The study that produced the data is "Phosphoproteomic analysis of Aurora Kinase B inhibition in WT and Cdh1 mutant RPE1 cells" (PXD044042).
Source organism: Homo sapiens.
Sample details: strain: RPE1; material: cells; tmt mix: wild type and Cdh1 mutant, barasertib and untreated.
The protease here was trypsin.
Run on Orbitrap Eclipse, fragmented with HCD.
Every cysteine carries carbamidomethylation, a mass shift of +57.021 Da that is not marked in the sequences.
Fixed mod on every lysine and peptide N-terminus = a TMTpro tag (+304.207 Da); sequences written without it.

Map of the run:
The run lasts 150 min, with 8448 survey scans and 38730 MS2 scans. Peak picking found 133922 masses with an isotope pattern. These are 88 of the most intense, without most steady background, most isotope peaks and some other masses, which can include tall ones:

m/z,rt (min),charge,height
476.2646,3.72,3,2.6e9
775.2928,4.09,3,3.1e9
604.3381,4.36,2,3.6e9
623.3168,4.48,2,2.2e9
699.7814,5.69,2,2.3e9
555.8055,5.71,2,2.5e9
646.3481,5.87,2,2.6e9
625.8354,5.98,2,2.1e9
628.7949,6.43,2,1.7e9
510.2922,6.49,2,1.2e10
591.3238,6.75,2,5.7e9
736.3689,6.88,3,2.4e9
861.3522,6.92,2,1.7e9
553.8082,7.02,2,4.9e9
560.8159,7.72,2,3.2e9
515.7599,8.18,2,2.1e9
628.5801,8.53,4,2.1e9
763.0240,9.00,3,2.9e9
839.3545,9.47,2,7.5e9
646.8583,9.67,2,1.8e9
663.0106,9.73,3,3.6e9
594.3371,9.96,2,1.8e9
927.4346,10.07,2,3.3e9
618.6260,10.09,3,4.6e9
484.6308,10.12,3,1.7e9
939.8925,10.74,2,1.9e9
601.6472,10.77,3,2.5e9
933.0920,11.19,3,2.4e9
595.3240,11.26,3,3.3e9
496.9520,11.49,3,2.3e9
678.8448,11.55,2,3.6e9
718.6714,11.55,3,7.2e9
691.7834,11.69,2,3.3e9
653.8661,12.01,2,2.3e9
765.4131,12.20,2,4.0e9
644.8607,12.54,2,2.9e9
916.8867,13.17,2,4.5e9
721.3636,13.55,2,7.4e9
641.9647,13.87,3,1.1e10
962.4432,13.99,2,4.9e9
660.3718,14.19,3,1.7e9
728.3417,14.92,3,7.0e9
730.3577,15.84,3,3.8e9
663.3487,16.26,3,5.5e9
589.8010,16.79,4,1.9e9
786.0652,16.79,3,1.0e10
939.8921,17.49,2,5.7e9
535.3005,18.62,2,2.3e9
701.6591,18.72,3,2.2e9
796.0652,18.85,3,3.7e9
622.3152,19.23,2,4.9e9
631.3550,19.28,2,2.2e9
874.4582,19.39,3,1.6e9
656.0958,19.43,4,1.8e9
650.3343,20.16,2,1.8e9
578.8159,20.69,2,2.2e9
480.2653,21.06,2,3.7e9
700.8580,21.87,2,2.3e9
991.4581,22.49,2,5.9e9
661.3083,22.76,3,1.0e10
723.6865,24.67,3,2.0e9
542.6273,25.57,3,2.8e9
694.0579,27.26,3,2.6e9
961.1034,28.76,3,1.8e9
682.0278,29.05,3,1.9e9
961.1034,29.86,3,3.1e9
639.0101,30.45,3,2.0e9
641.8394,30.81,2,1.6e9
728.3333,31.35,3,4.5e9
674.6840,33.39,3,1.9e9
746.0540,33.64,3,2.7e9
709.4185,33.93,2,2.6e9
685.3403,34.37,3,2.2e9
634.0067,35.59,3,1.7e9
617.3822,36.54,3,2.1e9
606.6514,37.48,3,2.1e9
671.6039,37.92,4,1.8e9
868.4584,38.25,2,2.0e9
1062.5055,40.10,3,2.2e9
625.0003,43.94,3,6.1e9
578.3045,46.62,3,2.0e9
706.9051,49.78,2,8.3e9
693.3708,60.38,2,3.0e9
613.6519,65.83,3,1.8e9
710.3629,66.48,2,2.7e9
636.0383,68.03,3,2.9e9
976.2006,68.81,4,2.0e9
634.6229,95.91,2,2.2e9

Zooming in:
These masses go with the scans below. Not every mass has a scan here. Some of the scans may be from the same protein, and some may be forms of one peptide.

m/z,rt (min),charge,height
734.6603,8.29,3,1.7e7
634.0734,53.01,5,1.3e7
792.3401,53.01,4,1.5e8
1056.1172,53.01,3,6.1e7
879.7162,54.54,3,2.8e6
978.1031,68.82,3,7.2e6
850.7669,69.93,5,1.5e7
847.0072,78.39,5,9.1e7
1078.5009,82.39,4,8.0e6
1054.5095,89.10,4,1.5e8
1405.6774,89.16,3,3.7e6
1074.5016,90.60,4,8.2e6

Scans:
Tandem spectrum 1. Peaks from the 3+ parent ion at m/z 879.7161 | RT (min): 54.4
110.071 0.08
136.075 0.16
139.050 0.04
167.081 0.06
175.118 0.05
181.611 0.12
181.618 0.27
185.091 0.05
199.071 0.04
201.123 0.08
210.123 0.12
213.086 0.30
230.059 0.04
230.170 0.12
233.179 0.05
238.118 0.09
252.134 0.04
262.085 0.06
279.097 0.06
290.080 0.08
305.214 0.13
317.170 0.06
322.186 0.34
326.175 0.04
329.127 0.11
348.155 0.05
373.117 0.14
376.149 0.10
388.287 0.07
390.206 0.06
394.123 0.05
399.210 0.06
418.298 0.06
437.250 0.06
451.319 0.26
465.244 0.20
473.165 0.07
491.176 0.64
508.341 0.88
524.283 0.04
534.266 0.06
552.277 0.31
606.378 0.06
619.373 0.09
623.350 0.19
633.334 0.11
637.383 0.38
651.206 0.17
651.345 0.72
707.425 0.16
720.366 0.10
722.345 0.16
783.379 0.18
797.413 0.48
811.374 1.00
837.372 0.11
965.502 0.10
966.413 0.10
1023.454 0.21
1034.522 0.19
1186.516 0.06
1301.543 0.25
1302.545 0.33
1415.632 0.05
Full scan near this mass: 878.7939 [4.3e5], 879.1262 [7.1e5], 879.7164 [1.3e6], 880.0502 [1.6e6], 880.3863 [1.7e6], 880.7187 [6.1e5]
Matches:
1. CSVCPDYDLCS[Phospho]VCEGK (99%)
From: Sequestosome-1 (SQSTM1, Q13501)
Peak identities:
136.075 Imm-Y
185.091 int PD-28
213.086 int PD
262.085 int CE-28
279.097 int DY
290.080 int CE
305.214 whole tag
373.117 int CPD
376.149 int PDY
390.206 y4-18^2+
394.123 int DYD
399.210 y4^2+
437.250 a1
451.319 y1
465.244 b1
491.176 int PDYD
508.341 y2
524.283 a2
534.266 b2-18
552.277 b2
619.373 y3-18
623.350 a3
633.334 b3-18
637.383 y3
651.345 b3
783.379 a4
797.413 y4
811.374 b4
965.502 y6-98
1023.454 b6
1186.516 b7
1301.543 b8
1302.545 b8 13C

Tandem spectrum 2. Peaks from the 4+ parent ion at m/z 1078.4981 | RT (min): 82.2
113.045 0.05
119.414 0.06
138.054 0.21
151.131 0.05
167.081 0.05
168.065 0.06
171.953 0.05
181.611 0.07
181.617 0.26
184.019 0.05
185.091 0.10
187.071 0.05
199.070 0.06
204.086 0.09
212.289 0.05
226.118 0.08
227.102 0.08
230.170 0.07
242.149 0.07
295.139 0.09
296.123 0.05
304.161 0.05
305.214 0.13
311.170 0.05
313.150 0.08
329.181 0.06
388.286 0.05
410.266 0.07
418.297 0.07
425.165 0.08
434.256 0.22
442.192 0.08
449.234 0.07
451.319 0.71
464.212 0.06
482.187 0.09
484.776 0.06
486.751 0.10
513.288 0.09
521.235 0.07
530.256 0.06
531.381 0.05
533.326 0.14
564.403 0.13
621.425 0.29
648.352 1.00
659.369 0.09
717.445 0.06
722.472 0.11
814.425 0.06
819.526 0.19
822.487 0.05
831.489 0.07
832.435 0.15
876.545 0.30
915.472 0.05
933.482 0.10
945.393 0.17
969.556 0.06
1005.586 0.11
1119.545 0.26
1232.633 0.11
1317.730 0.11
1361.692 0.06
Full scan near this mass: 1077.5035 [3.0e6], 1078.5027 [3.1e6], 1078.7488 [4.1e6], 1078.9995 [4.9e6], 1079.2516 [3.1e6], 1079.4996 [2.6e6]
Matches:
1. EVDPSTGELQS[Phospho]LQM[Oxidation]PES[Phospho]EGPSSLDPSQEGPTGLK (20%)
2. EVDPSTGELQS[Phospho]LQM[Oxidation]PESEGPS[Phospho]SLDPSQEGPTGLK (20%)
3. EVDPSTGELQS[Phospho]LQM[Oxidation]PESEGPSS[Phospho]LDPSQEGPTGLK (15%)
4. EVDPSTGELQSLQM[Oxidation]PESEGPS[Phospho]S[Phospho]LDPSQEGPTGLK (10%)
These differ only in where the modification sits.
From: Sequestosome-1 (SQSTM1, Q13501), if the peptide is right
Peak identities, taking the likeliest candidate:
167.081 int PS-18
185.091 int PS
187.071 int GE
227.102 int PE
242.149 int LQ
295.139 int PSQ-18
305.214 whole tag
313.150 int PSQ
410.266 y5^2+
434.256 b1
442.192 int PSQE
451.319 y1
533.326 b2
564.403 y2
621.425 y3
648.352 b3
659.369 y10^2+
722.472 y4
814.425 b5-18
819.526 y5
832.435 b5
876.545 y6
915.472 b6-18
933.482 b6
1005.586 y7
1119.545 b8
1232.633 b9
1317.730 y10

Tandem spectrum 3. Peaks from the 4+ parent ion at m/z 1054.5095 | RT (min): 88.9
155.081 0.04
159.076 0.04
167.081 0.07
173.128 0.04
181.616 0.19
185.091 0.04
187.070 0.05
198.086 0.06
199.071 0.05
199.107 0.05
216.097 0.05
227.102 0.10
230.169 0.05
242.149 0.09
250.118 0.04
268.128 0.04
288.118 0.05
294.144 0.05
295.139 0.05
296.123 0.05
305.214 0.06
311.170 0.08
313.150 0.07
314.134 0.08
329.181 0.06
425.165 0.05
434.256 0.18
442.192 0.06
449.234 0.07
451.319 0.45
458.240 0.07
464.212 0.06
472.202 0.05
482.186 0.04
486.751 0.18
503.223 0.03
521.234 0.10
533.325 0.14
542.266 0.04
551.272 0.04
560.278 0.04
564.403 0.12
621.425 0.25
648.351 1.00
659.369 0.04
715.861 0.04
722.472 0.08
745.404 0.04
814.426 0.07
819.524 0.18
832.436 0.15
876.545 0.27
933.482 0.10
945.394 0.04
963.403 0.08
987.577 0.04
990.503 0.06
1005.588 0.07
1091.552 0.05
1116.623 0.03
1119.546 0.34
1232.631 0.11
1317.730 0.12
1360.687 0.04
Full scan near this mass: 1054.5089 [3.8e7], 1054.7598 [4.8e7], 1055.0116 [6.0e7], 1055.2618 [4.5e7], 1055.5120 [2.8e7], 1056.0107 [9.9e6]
Matches:
1. EVDPSTGELQS[Phospho]LQMPESEGPSSLDPSQEGPTGLK (30%)
2. EVDPSTGELQSLQMPES[Phospho]EGPSSLDPSQEGPTGLK (25%)
3. EVDPSTGELQSLQMPESEGPSS[Phospho]LDPSQEGPTGLK (25%)
4. EVDPSTGELQSLQMPESEGPS[Phospho]SLDPSQEGPTGLK (20%)
These differ only in where the modification sits.
From: Sequestosome-1 (SQSTM1, Q13501)
Peak identities, taking the likeliest candidate:
155.081 int GP
159.076 int TG
167.081 int PS-18
185.091 int PS
187.070 int GE
198.086 int SQ-18
199.107 int PT
216.097 int SQ
227.102 int PE
242.149 int LQ
288.118 int TGE
295.139 int PSQ-18
296.123 int PES-18
305.214 whole tag
313.150 int PSQ
314.134 int PES
434.256 b1
442.192 int PSQE
451.319 y1
472.202 int PSTGE
533.325 b2
564.403 y2
621.425 y3
648.351 b3
659.369 y10^2+
722.472 y4
745.404 b4
814.426 b5-18
819.524 y5
832.436 b5
876.545 y6
933.482 b6
987.577 y7-18
990.503 b7
1005.588 y7
1091.552 a8
1116.623 y8-17
1119.546 b8
1232.631 b9
1317.730 y10
1360.687 b10

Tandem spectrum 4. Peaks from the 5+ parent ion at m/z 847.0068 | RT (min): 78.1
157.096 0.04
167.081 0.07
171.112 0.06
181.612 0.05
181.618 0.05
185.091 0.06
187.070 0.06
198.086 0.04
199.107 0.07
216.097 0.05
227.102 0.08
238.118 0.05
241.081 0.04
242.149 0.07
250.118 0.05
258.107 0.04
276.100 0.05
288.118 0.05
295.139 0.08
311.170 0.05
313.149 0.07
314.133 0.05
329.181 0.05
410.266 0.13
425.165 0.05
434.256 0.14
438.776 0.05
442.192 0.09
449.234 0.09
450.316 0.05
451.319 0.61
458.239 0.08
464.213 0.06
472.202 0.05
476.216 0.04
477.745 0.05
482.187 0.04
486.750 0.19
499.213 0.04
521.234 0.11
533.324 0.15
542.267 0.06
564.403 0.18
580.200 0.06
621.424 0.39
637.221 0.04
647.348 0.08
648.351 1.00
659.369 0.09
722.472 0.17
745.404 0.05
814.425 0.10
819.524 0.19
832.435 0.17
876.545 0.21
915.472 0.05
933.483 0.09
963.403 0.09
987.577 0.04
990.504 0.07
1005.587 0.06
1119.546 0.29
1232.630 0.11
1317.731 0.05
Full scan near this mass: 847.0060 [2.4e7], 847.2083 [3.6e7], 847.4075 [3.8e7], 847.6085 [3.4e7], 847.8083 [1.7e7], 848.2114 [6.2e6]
Matches:
1. EVDPSTGELQS[Phospho]LQM[Oxidation]PESEGPSSLDPSQEGPTGLK (40%)
2. EVDPSTGELQSLQM[Oxidation]PES[Phospho]EGPSSLDPSQEGPTGLK (20%)
3. EVDPSTGELQSLQM[Oxidation]PESEGPS[Phospho]SLDPSQEGPTGLK (20%)
4. EVDPSTGELQSLQM[Oxidation]PESEGPSS[Phospho]LDPSQEGPTGLK (20%)
These differ only in where the modification sits.
From: Sequestosome-1 (SQSTM1, Q13501)
Peak identities, taking the likeliest candidate:
157.096 int PS-28
167.081 int PS-18
171.112 int GL
185.091 int PS
187.070 int GE
198.086 int SQ-18
199.107 int PT
216.097 int SQ
227.102 int PE
242.149 int LQ
258.107 int QE
276.100 int QM[Oxidation]
288.118 int TGE
295.139 int PSQ-18
313.149 int PSQ
314.133 int PES
410.266 y5^2+
434.256 b1
438.776 y6^2+
442.192 int PSQE
451.319 y1
472.202 int PSTGE
499.213 int PSQEG
533.324 b2
564.403 y2
621.424 y3
648.351 b3
659.369 y10^2+
722.472 y4
745.404 b4
814.425 b5-18
819.524 y5
832.435 b5
876.545 y6
915.472 b6-18
933.483 b6
987.577 y7-18
990.504 b7
1005.587 y7
1119.546 b8
1232.630 b9
1317.731 y10

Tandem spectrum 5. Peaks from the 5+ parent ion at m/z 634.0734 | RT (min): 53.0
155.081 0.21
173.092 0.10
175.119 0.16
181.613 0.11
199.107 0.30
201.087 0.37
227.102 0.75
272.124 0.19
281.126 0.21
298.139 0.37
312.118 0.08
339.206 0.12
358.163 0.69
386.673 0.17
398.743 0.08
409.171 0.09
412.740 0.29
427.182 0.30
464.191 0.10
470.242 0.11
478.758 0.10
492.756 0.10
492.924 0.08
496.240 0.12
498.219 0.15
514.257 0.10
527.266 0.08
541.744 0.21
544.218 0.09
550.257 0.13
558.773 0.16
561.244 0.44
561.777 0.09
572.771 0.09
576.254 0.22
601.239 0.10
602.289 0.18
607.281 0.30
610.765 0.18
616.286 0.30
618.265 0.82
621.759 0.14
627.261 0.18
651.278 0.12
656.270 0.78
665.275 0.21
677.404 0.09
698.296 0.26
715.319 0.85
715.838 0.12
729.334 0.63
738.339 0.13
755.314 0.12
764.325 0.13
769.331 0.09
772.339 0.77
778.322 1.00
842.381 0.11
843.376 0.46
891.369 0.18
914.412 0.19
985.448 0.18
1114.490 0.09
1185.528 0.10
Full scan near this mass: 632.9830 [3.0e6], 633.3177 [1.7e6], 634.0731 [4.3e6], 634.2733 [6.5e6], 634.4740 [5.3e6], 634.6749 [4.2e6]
Matches:
1. RFS[Phospho]FCCSPEPEAEAEAAAGPGPCER (99%)
From: Sequestosome-1 (SQSTM1, Q13501)
Peak identities:
155.081 int GP
173.092 int EA-28
175.119 y1
199.107 int PE-28
201.087 int EA
227.102 int PE
272.124 y4-18^2+
281.126 y4^2+
298.139 int PEA
339.206 b3-98^2+
358.163 y6^2+
386.673 y7^2+
412.740 b4-98^2+
427.182 int EPEA
464.191 y3
492.756 b5-98^2+
498.219 int PEAEA
541.744 b5^2+
544.218 y4-17
561.244 y4
572.771 b6-98^2+
601.239 y5-17
616.286 b7-98^2+
618.265 y5
621.759 b6^2+
627.261 int PEAEAE
656.270 b7-18^2+
665.275 b7^2+
677.404 b3-98
698.296 y6-17
715.319 y6
729.334 b9-98^2+
755.314 y7-17
772.339 y7
778.322 b9^2+
842.381 b11-98^2+
843.376 y8
891.369 b11^2+
914.412 y9
985.448 y10
1114.490 y11
1185.528 y12

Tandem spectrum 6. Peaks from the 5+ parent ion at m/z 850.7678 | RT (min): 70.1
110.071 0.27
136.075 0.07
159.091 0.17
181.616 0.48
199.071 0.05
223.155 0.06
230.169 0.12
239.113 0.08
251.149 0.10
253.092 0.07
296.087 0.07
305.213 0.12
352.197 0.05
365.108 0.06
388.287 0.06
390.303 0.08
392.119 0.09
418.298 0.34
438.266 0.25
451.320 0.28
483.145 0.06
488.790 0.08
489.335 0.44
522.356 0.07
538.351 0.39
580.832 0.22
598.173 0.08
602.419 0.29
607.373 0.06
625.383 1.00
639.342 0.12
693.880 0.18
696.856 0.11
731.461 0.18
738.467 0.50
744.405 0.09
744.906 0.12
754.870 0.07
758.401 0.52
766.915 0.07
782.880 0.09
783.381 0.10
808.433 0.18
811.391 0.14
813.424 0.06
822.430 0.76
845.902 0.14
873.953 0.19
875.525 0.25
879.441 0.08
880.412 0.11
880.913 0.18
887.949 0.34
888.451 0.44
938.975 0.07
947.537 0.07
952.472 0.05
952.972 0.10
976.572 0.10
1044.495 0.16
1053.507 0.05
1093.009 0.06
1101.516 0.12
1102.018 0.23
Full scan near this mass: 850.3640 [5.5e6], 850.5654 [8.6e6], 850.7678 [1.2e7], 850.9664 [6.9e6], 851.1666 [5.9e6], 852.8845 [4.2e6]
Matches:
1. IALESEGRPEEQMES[Phospho]DNCS[Phospho]GGDDDWTHLSSK selected as M+2 (98%)
From: Sequestosome-1 (SQSTM1, Q13501)
Peak identities:
110.071 Imm-H
159.091 Imm-W
223.155 int HL-28
239.113 int TH
251.149 int HL
305.213 whole tag
352.197 int THL
390.303 a1
418.298 b1
438.266 y5^2+
451.320 y1
488.790 y6^2+
489.335 b2
538.351 y2
580.832 b8^2+
602.419 b3
607.373 y3-18
625.383 y3
639.342 y8^2+
693.880 b10^2+
696.856 y9^2+
731.461 b4
738.467 y4
758.401 b11^2+
782.880 y11^2+
783.381 y11^2+ 13C
811.391 y12^2+
813.424 b12-18^2+
822.430 b12^2+
845.902 y13-98^2+
875.525 y5
879.441 b13-17^2+
887.949 b13^2+
888.451 b13^2+ 13C
947.537 b6
952.472 b14^2+
952.972 b14^2+ 13C
976.572 y6
1044.495 b16-98^2+
1101.516 b17-98^2+
1102.018 b17-98^2+ 13C

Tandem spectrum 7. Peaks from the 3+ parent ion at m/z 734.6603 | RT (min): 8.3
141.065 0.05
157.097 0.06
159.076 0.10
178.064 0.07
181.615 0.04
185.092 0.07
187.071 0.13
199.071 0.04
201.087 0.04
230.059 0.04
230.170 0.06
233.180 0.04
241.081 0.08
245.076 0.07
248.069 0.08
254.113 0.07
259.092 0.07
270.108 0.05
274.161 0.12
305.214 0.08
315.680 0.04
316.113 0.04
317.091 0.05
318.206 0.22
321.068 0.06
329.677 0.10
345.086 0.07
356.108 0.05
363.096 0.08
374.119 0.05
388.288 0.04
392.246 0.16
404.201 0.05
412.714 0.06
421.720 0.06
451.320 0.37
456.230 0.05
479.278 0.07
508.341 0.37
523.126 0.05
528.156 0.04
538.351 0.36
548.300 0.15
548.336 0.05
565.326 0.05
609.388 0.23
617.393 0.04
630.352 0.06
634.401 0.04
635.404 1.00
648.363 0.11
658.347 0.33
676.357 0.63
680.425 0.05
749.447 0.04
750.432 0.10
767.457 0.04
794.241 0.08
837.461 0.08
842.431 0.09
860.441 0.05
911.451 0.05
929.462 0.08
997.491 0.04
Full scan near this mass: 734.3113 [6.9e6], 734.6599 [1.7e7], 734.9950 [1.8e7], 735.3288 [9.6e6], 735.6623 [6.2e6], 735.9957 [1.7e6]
Matches:
1. SSS[Phospho]QPSSCCSDPSK (85%)
2. SSSQPS[Phospho]SCCSDPSK (5%)
These differ only in where the modification sits.
From: Sequestosome-1 (SQSTM1, Q13501)
Peak identities, taking the likeliest candidate:
157.097 int PS-28
185.092 int PS
230.059 int SC-18
248.069 int SC
305.214 whole tag
318.206 y3^2+
321.068 int CC
345.086 int CSD-18
363.096 int CSD
392.246 b1
451.320 y1
479.278 b2
523.126 int CCSD
538.351 y2
548.300 b3-98
617.393 y3-18
635.404 y3
676.357 b4-98
750.432 y4
837.461 y5
860.441 b6-98
997.491 y6

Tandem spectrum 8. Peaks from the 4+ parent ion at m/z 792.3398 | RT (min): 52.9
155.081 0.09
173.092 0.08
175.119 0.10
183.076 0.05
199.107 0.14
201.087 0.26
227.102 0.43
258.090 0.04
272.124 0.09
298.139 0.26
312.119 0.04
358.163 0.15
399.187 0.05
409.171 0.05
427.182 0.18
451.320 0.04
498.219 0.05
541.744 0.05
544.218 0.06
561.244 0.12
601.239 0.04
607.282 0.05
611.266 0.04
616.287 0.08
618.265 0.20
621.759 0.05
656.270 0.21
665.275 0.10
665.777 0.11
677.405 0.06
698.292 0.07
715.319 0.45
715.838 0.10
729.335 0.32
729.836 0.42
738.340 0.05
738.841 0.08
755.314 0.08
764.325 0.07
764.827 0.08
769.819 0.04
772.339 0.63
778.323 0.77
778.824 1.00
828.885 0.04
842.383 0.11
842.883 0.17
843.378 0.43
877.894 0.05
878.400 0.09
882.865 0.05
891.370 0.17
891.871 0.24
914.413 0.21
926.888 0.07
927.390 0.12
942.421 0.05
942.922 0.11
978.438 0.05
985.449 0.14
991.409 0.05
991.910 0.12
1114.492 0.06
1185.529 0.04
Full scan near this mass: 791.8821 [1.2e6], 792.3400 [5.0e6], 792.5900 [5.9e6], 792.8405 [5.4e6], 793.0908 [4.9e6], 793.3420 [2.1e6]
Same neutral mass as scan 5, at another charge and at about the same time. Recurring here: that scan's y6, y6^2+, y7, y8, y9, y10, y11 and y12.
Matches:
1. RFS[Phospho]FCCSPEPEAEAEAAAGPGPCER (90%)
2. RFSFCCS[Phospho]PEPEAEAEAAAGPGPCER (5%)
These differ only in where the modification sits.
From: Sequestosome-1 (SQSTM1, Q13501)
Peak identities, taking the likeliest candidate:
155.081 int GP
173.092 int EA-28
175.119 y1
183.076 int EA-18
199.107 int PE-28
201.087 int EA
227.102 int PE
258.090 int PC
272.124 y4-18^2+
298.139 int PEA
358.163 y6^2+
427.182 int EPEA
498.219 int PEAEA
541.744 b5^2+
544.218 y4-17
561.244 y4
601.239 y5-17
616.287 b7-98^2+
618.265 y5
621.759 b6^2+
656.270 b7-18^2+
665.275 b7^2+
665.777 b7^2+ 13C
677.405 b3-98
698.292 y6-17
715.319 y6
729.335 b9-98^2+
729.836 b9-98^2+ 13C
755.314 y7-17
772.339 y7
778.323 b9^2+
778.824 b9^2+ 13C
842.383 b11-98^2+
842.883 b11-98^2+ 13C
843.378 y8
877.894 b12-98^2+
878.400 b12-98^2+ 13C
882.865 b11-17^2+
891.370 b11^2+
891.871 b11^2+ 13C
914.413 y9
926.888 b12^2+
927.390 b12^2+ 13C
942.421 b13-98^2+
942.922 b13-98^2+ 13C
985.449 y10
991.409 b13^2+
991.910 b13^2+ 13C
1114.492 y11
1185.529 y12

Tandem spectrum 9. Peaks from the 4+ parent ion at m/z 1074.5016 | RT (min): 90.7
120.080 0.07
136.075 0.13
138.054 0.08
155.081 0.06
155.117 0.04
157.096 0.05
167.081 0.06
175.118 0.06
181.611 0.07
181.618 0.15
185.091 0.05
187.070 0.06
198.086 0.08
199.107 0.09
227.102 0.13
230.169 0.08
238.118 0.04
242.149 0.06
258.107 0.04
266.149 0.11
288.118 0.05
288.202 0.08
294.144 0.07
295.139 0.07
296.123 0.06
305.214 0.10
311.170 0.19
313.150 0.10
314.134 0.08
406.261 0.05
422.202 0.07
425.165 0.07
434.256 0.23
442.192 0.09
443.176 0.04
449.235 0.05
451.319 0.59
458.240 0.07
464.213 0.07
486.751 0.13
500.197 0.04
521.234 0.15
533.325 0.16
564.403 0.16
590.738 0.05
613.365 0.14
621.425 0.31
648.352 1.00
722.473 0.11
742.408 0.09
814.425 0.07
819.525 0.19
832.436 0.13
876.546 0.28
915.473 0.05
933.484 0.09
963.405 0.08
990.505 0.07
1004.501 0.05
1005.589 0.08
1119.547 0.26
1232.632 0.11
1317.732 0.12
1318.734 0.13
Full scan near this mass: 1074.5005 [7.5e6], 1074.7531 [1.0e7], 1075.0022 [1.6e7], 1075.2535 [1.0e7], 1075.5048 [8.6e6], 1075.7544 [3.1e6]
Matches:
1. EVDPSTGELQS[Phospho]LQMPES[Phospho]EGPSSLDPSQEGPTGLK (20%)
2. EVDPSTGELQS[Phospho]LQMPESEGPS[Phospho]SLDPSQEGPTGLK (15%)
3. EVDPSTGELQS[Phospho]LQMPESEGPSS[Phospho]LDPSQEGPTGLK (15%)
4. EVDPSTGELQSLQMPESEGPS[Phospho]S[Phospho]LDPSQEGPTGLK (10%)
These differ only in where the modification sits.
From: Sequestosome-1 (SQSTM1, Q13501), if the peptide is right
Peak identities, taking the likeliest candidate:
155.081 int GP
157.096 int PS-28
167.081 int PS-18
185.091 int PS
187.070 int GE
199.107 int PT
227.102 int PE
242.149 int LQ
258.107 int QE
288.118 int TGE
295.139 int PSQ-18
305.214 whole tag
313.150 int PSQ
406.261 a1
434.256 b1
442.192 int PSQE
451.319 y1
533.325 b2
564.403 y2
621.425 y3
648.352 b3
722.473 y4
814.425 b5-18
819.525 y5
832.436 b5
876.546 y6
915.473 b6-18
933.484 b6
990.505 b7
1005.589 y7
1119.547 b8
1232.632 b9
1317.732 y10
1318.734 y10 13C

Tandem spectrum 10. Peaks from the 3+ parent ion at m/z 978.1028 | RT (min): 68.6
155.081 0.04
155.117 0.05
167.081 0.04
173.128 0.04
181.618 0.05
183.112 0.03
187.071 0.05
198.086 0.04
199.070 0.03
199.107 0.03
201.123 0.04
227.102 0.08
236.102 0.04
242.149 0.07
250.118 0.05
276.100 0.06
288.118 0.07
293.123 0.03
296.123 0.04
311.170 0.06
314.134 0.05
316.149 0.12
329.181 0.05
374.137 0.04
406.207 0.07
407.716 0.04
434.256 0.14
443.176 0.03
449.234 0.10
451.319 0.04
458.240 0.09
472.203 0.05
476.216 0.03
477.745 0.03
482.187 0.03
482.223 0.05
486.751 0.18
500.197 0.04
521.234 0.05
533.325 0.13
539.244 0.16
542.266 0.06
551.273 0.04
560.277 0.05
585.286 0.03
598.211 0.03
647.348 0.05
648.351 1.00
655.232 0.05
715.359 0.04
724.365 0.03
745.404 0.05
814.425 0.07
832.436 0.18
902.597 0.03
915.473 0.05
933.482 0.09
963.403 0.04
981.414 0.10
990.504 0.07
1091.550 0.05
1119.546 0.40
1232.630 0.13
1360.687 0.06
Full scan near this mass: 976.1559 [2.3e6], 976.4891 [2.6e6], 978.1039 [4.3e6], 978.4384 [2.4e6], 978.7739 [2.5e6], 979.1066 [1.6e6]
Matches:
1. EVDPSTGELQSLQM[Oxidation]PESEGPSS[Phospho]LD (80%)
2. EVDPSTGELQSLQM[Oxidation]PESEGPS[Phospho]SLD (20%)
These differ only in where the modification sits.
From: Sequestosome-1 (SQSTM1, Q13501)
Peak identities, taking the likeliest candidate:
155.081 int GP
173.128 int SL-28
183.112 int SL-18
187.071 int GE
199.107 int PE-28
201.123 int SL
227.102 int PE
242.149 int LQ
276.100 int QM[Oxidation]
288.118 int TGE
296.123 int PES-18
311.170 int LQS-18
314.134 int PES
316.149 y3-98
329.181 int LQS
374.137 int M[Oxidation]PE
434.256 b1
443.176 int PESE
472.203 int PSTGE
476.216 int SLQM[Oxidation]
500.197 int PESEG
533.325 b2
585.286 int PSTGEL
598.211 y5
648.351 b3
655.232 y6
745.404 b4
814.425 b5-18
832.436 b5
915.473 b6-18
933.482 b6
990.504 b7
1091.550 a8
1119.546 b8
1232.630 b9
1360.687 b10

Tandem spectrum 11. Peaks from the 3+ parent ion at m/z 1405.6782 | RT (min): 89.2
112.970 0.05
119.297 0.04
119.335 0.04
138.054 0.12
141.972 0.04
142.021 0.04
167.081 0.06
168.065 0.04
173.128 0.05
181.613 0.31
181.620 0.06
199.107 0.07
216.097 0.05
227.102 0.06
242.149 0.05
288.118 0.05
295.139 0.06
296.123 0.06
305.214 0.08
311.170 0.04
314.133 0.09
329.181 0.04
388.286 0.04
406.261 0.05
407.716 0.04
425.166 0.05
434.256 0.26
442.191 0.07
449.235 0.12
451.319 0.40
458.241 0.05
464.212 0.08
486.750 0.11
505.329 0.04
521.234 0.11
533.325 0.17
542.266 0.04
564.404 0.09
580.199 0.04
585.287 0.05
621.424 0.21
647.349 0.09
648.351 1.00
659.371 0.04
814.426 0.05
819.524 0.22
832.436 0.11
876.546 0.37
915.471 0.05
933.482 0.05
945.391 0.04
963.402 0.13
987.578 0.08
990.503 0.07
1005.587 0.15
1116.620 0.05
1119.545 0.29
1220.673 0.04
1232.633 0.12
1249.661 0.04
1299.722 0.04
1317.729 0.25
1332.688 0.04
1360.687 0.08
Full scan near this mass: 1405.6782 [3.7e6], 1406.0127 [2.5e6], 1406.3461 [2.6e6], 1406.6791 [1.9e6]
Matches:
1. EVDPSTGELQS[Phospho]LQMPESEGPSSLDPSQEGPTGLK (30%)
2. EVDPSTGELQSLQMPESEGPSS[Phospho]LDPSQEGPTGLK (25%)
3. EVDPSTGELQSLQMPESEGPS[Phospho]SLDPSQEGPTGLK (20%)
4. EVDPSTGELQSLQMPES[Phospho]EGPSSLDPSQEGPTGLK (20%)
These differ only in where the modification sits.
From: Sequestosome-1 (SQSTM1, Q13501)
Peak identities, taking the likeliest candidate:
199.107 int PT
216.097 int SQ
227.102 int PE
242.149 int LQ
288.118 int TGE
296.123 int PES-18
305.214 whole tag
314.133 int PES
406.261 a1
434.256 b1
442.191 int PSQE
451.319 y1
505.329 a2
533.325 b2
564.404 y2
585.287 int PSTGEL
621.424 y3
648.351 b3
659.371 y10^2+
814.426 b5-18
819.524 y5
832.436 b5
876.546 y6
915.471 b6-18
933.482 b6
987.578 y7-18
990.503 b7
1005.587 y7
1116.620 y8-17
1119.545 b8
1220.673 y9
1232.633 b9
1299.722 y10-18
1317.729 y10
1332.688 a10
1360.687 b10

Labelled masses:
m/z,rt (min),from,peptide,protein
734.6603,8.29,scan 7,SSS[Phospho]QPSSCCSDPSK (site uncertain),SQSTM1
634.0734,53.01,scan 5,RFS[Phospho]FCCSPEPEAEAEAAAGPGPCER,SQSTM1
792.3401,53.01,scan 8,RFS[Phospho]FCCSPEPEAEAEAAAGPGPCER (site uncertain),SQSTM1
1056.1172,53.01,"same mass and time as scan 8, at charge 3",RFS[Phospho]FCCSPEPEAEAEAAAGPGPCER (site uncertain),SQSTM1
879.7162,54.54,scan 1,CSVCPDYDLCS[Phospho]VCEGK,SQSTM1
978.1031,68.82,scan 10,EVDPSTGELQSLQM[Oxidation]PESEGPSS[Phospho]LD (site uncertain),SQSTM1
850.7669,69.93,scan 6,IALESEGRPEEQMES[Phospho]DNCS[Phospho]GGDDDWTHLSSK selected as M+2,SQSTM1
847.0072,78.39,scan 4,EVDPSTGELQS[Phospho]LQM[Oxidation]PESEGPSSLDPSQEGPTGLK (site uncertain),SQSTM1
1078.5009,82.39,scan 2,EVDPSTGELQS[Phospho]LQM[Oxidation]PES[Phospho]EGPSSLDPSQEGPTGLK (only a guess),"SQSTM1, if the peptide is right"
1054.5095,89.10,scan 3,EVDPSTGELQS[Phospho]LQMPESEGPSSLDPSQEGPTGLK (site uncertain),SQSTM1
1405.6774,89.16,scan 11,EVDPSTGELQS[Phospho]LQMPESEGPSSLDPSQEGPTGLK (site uncertain),SQSTM1
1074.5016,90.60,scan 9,EVDPSTGELQS[Phospho]LQMPES[Phospho]EGPSSLDPSQEGPTGLK (only a guess),"SQSTM1, if the peptide is right"

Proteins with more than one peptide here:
- Scans 1, 3, 4, 5, 6, 7, 8, 10 and 11: 6 peptides of Sequestosome-1 (SQSTM1, Q13501). These scans cover residues 22-46, 142-157, 282-295 and 314-378 of its 440 residues. Scans 2 and 9 may belong here too.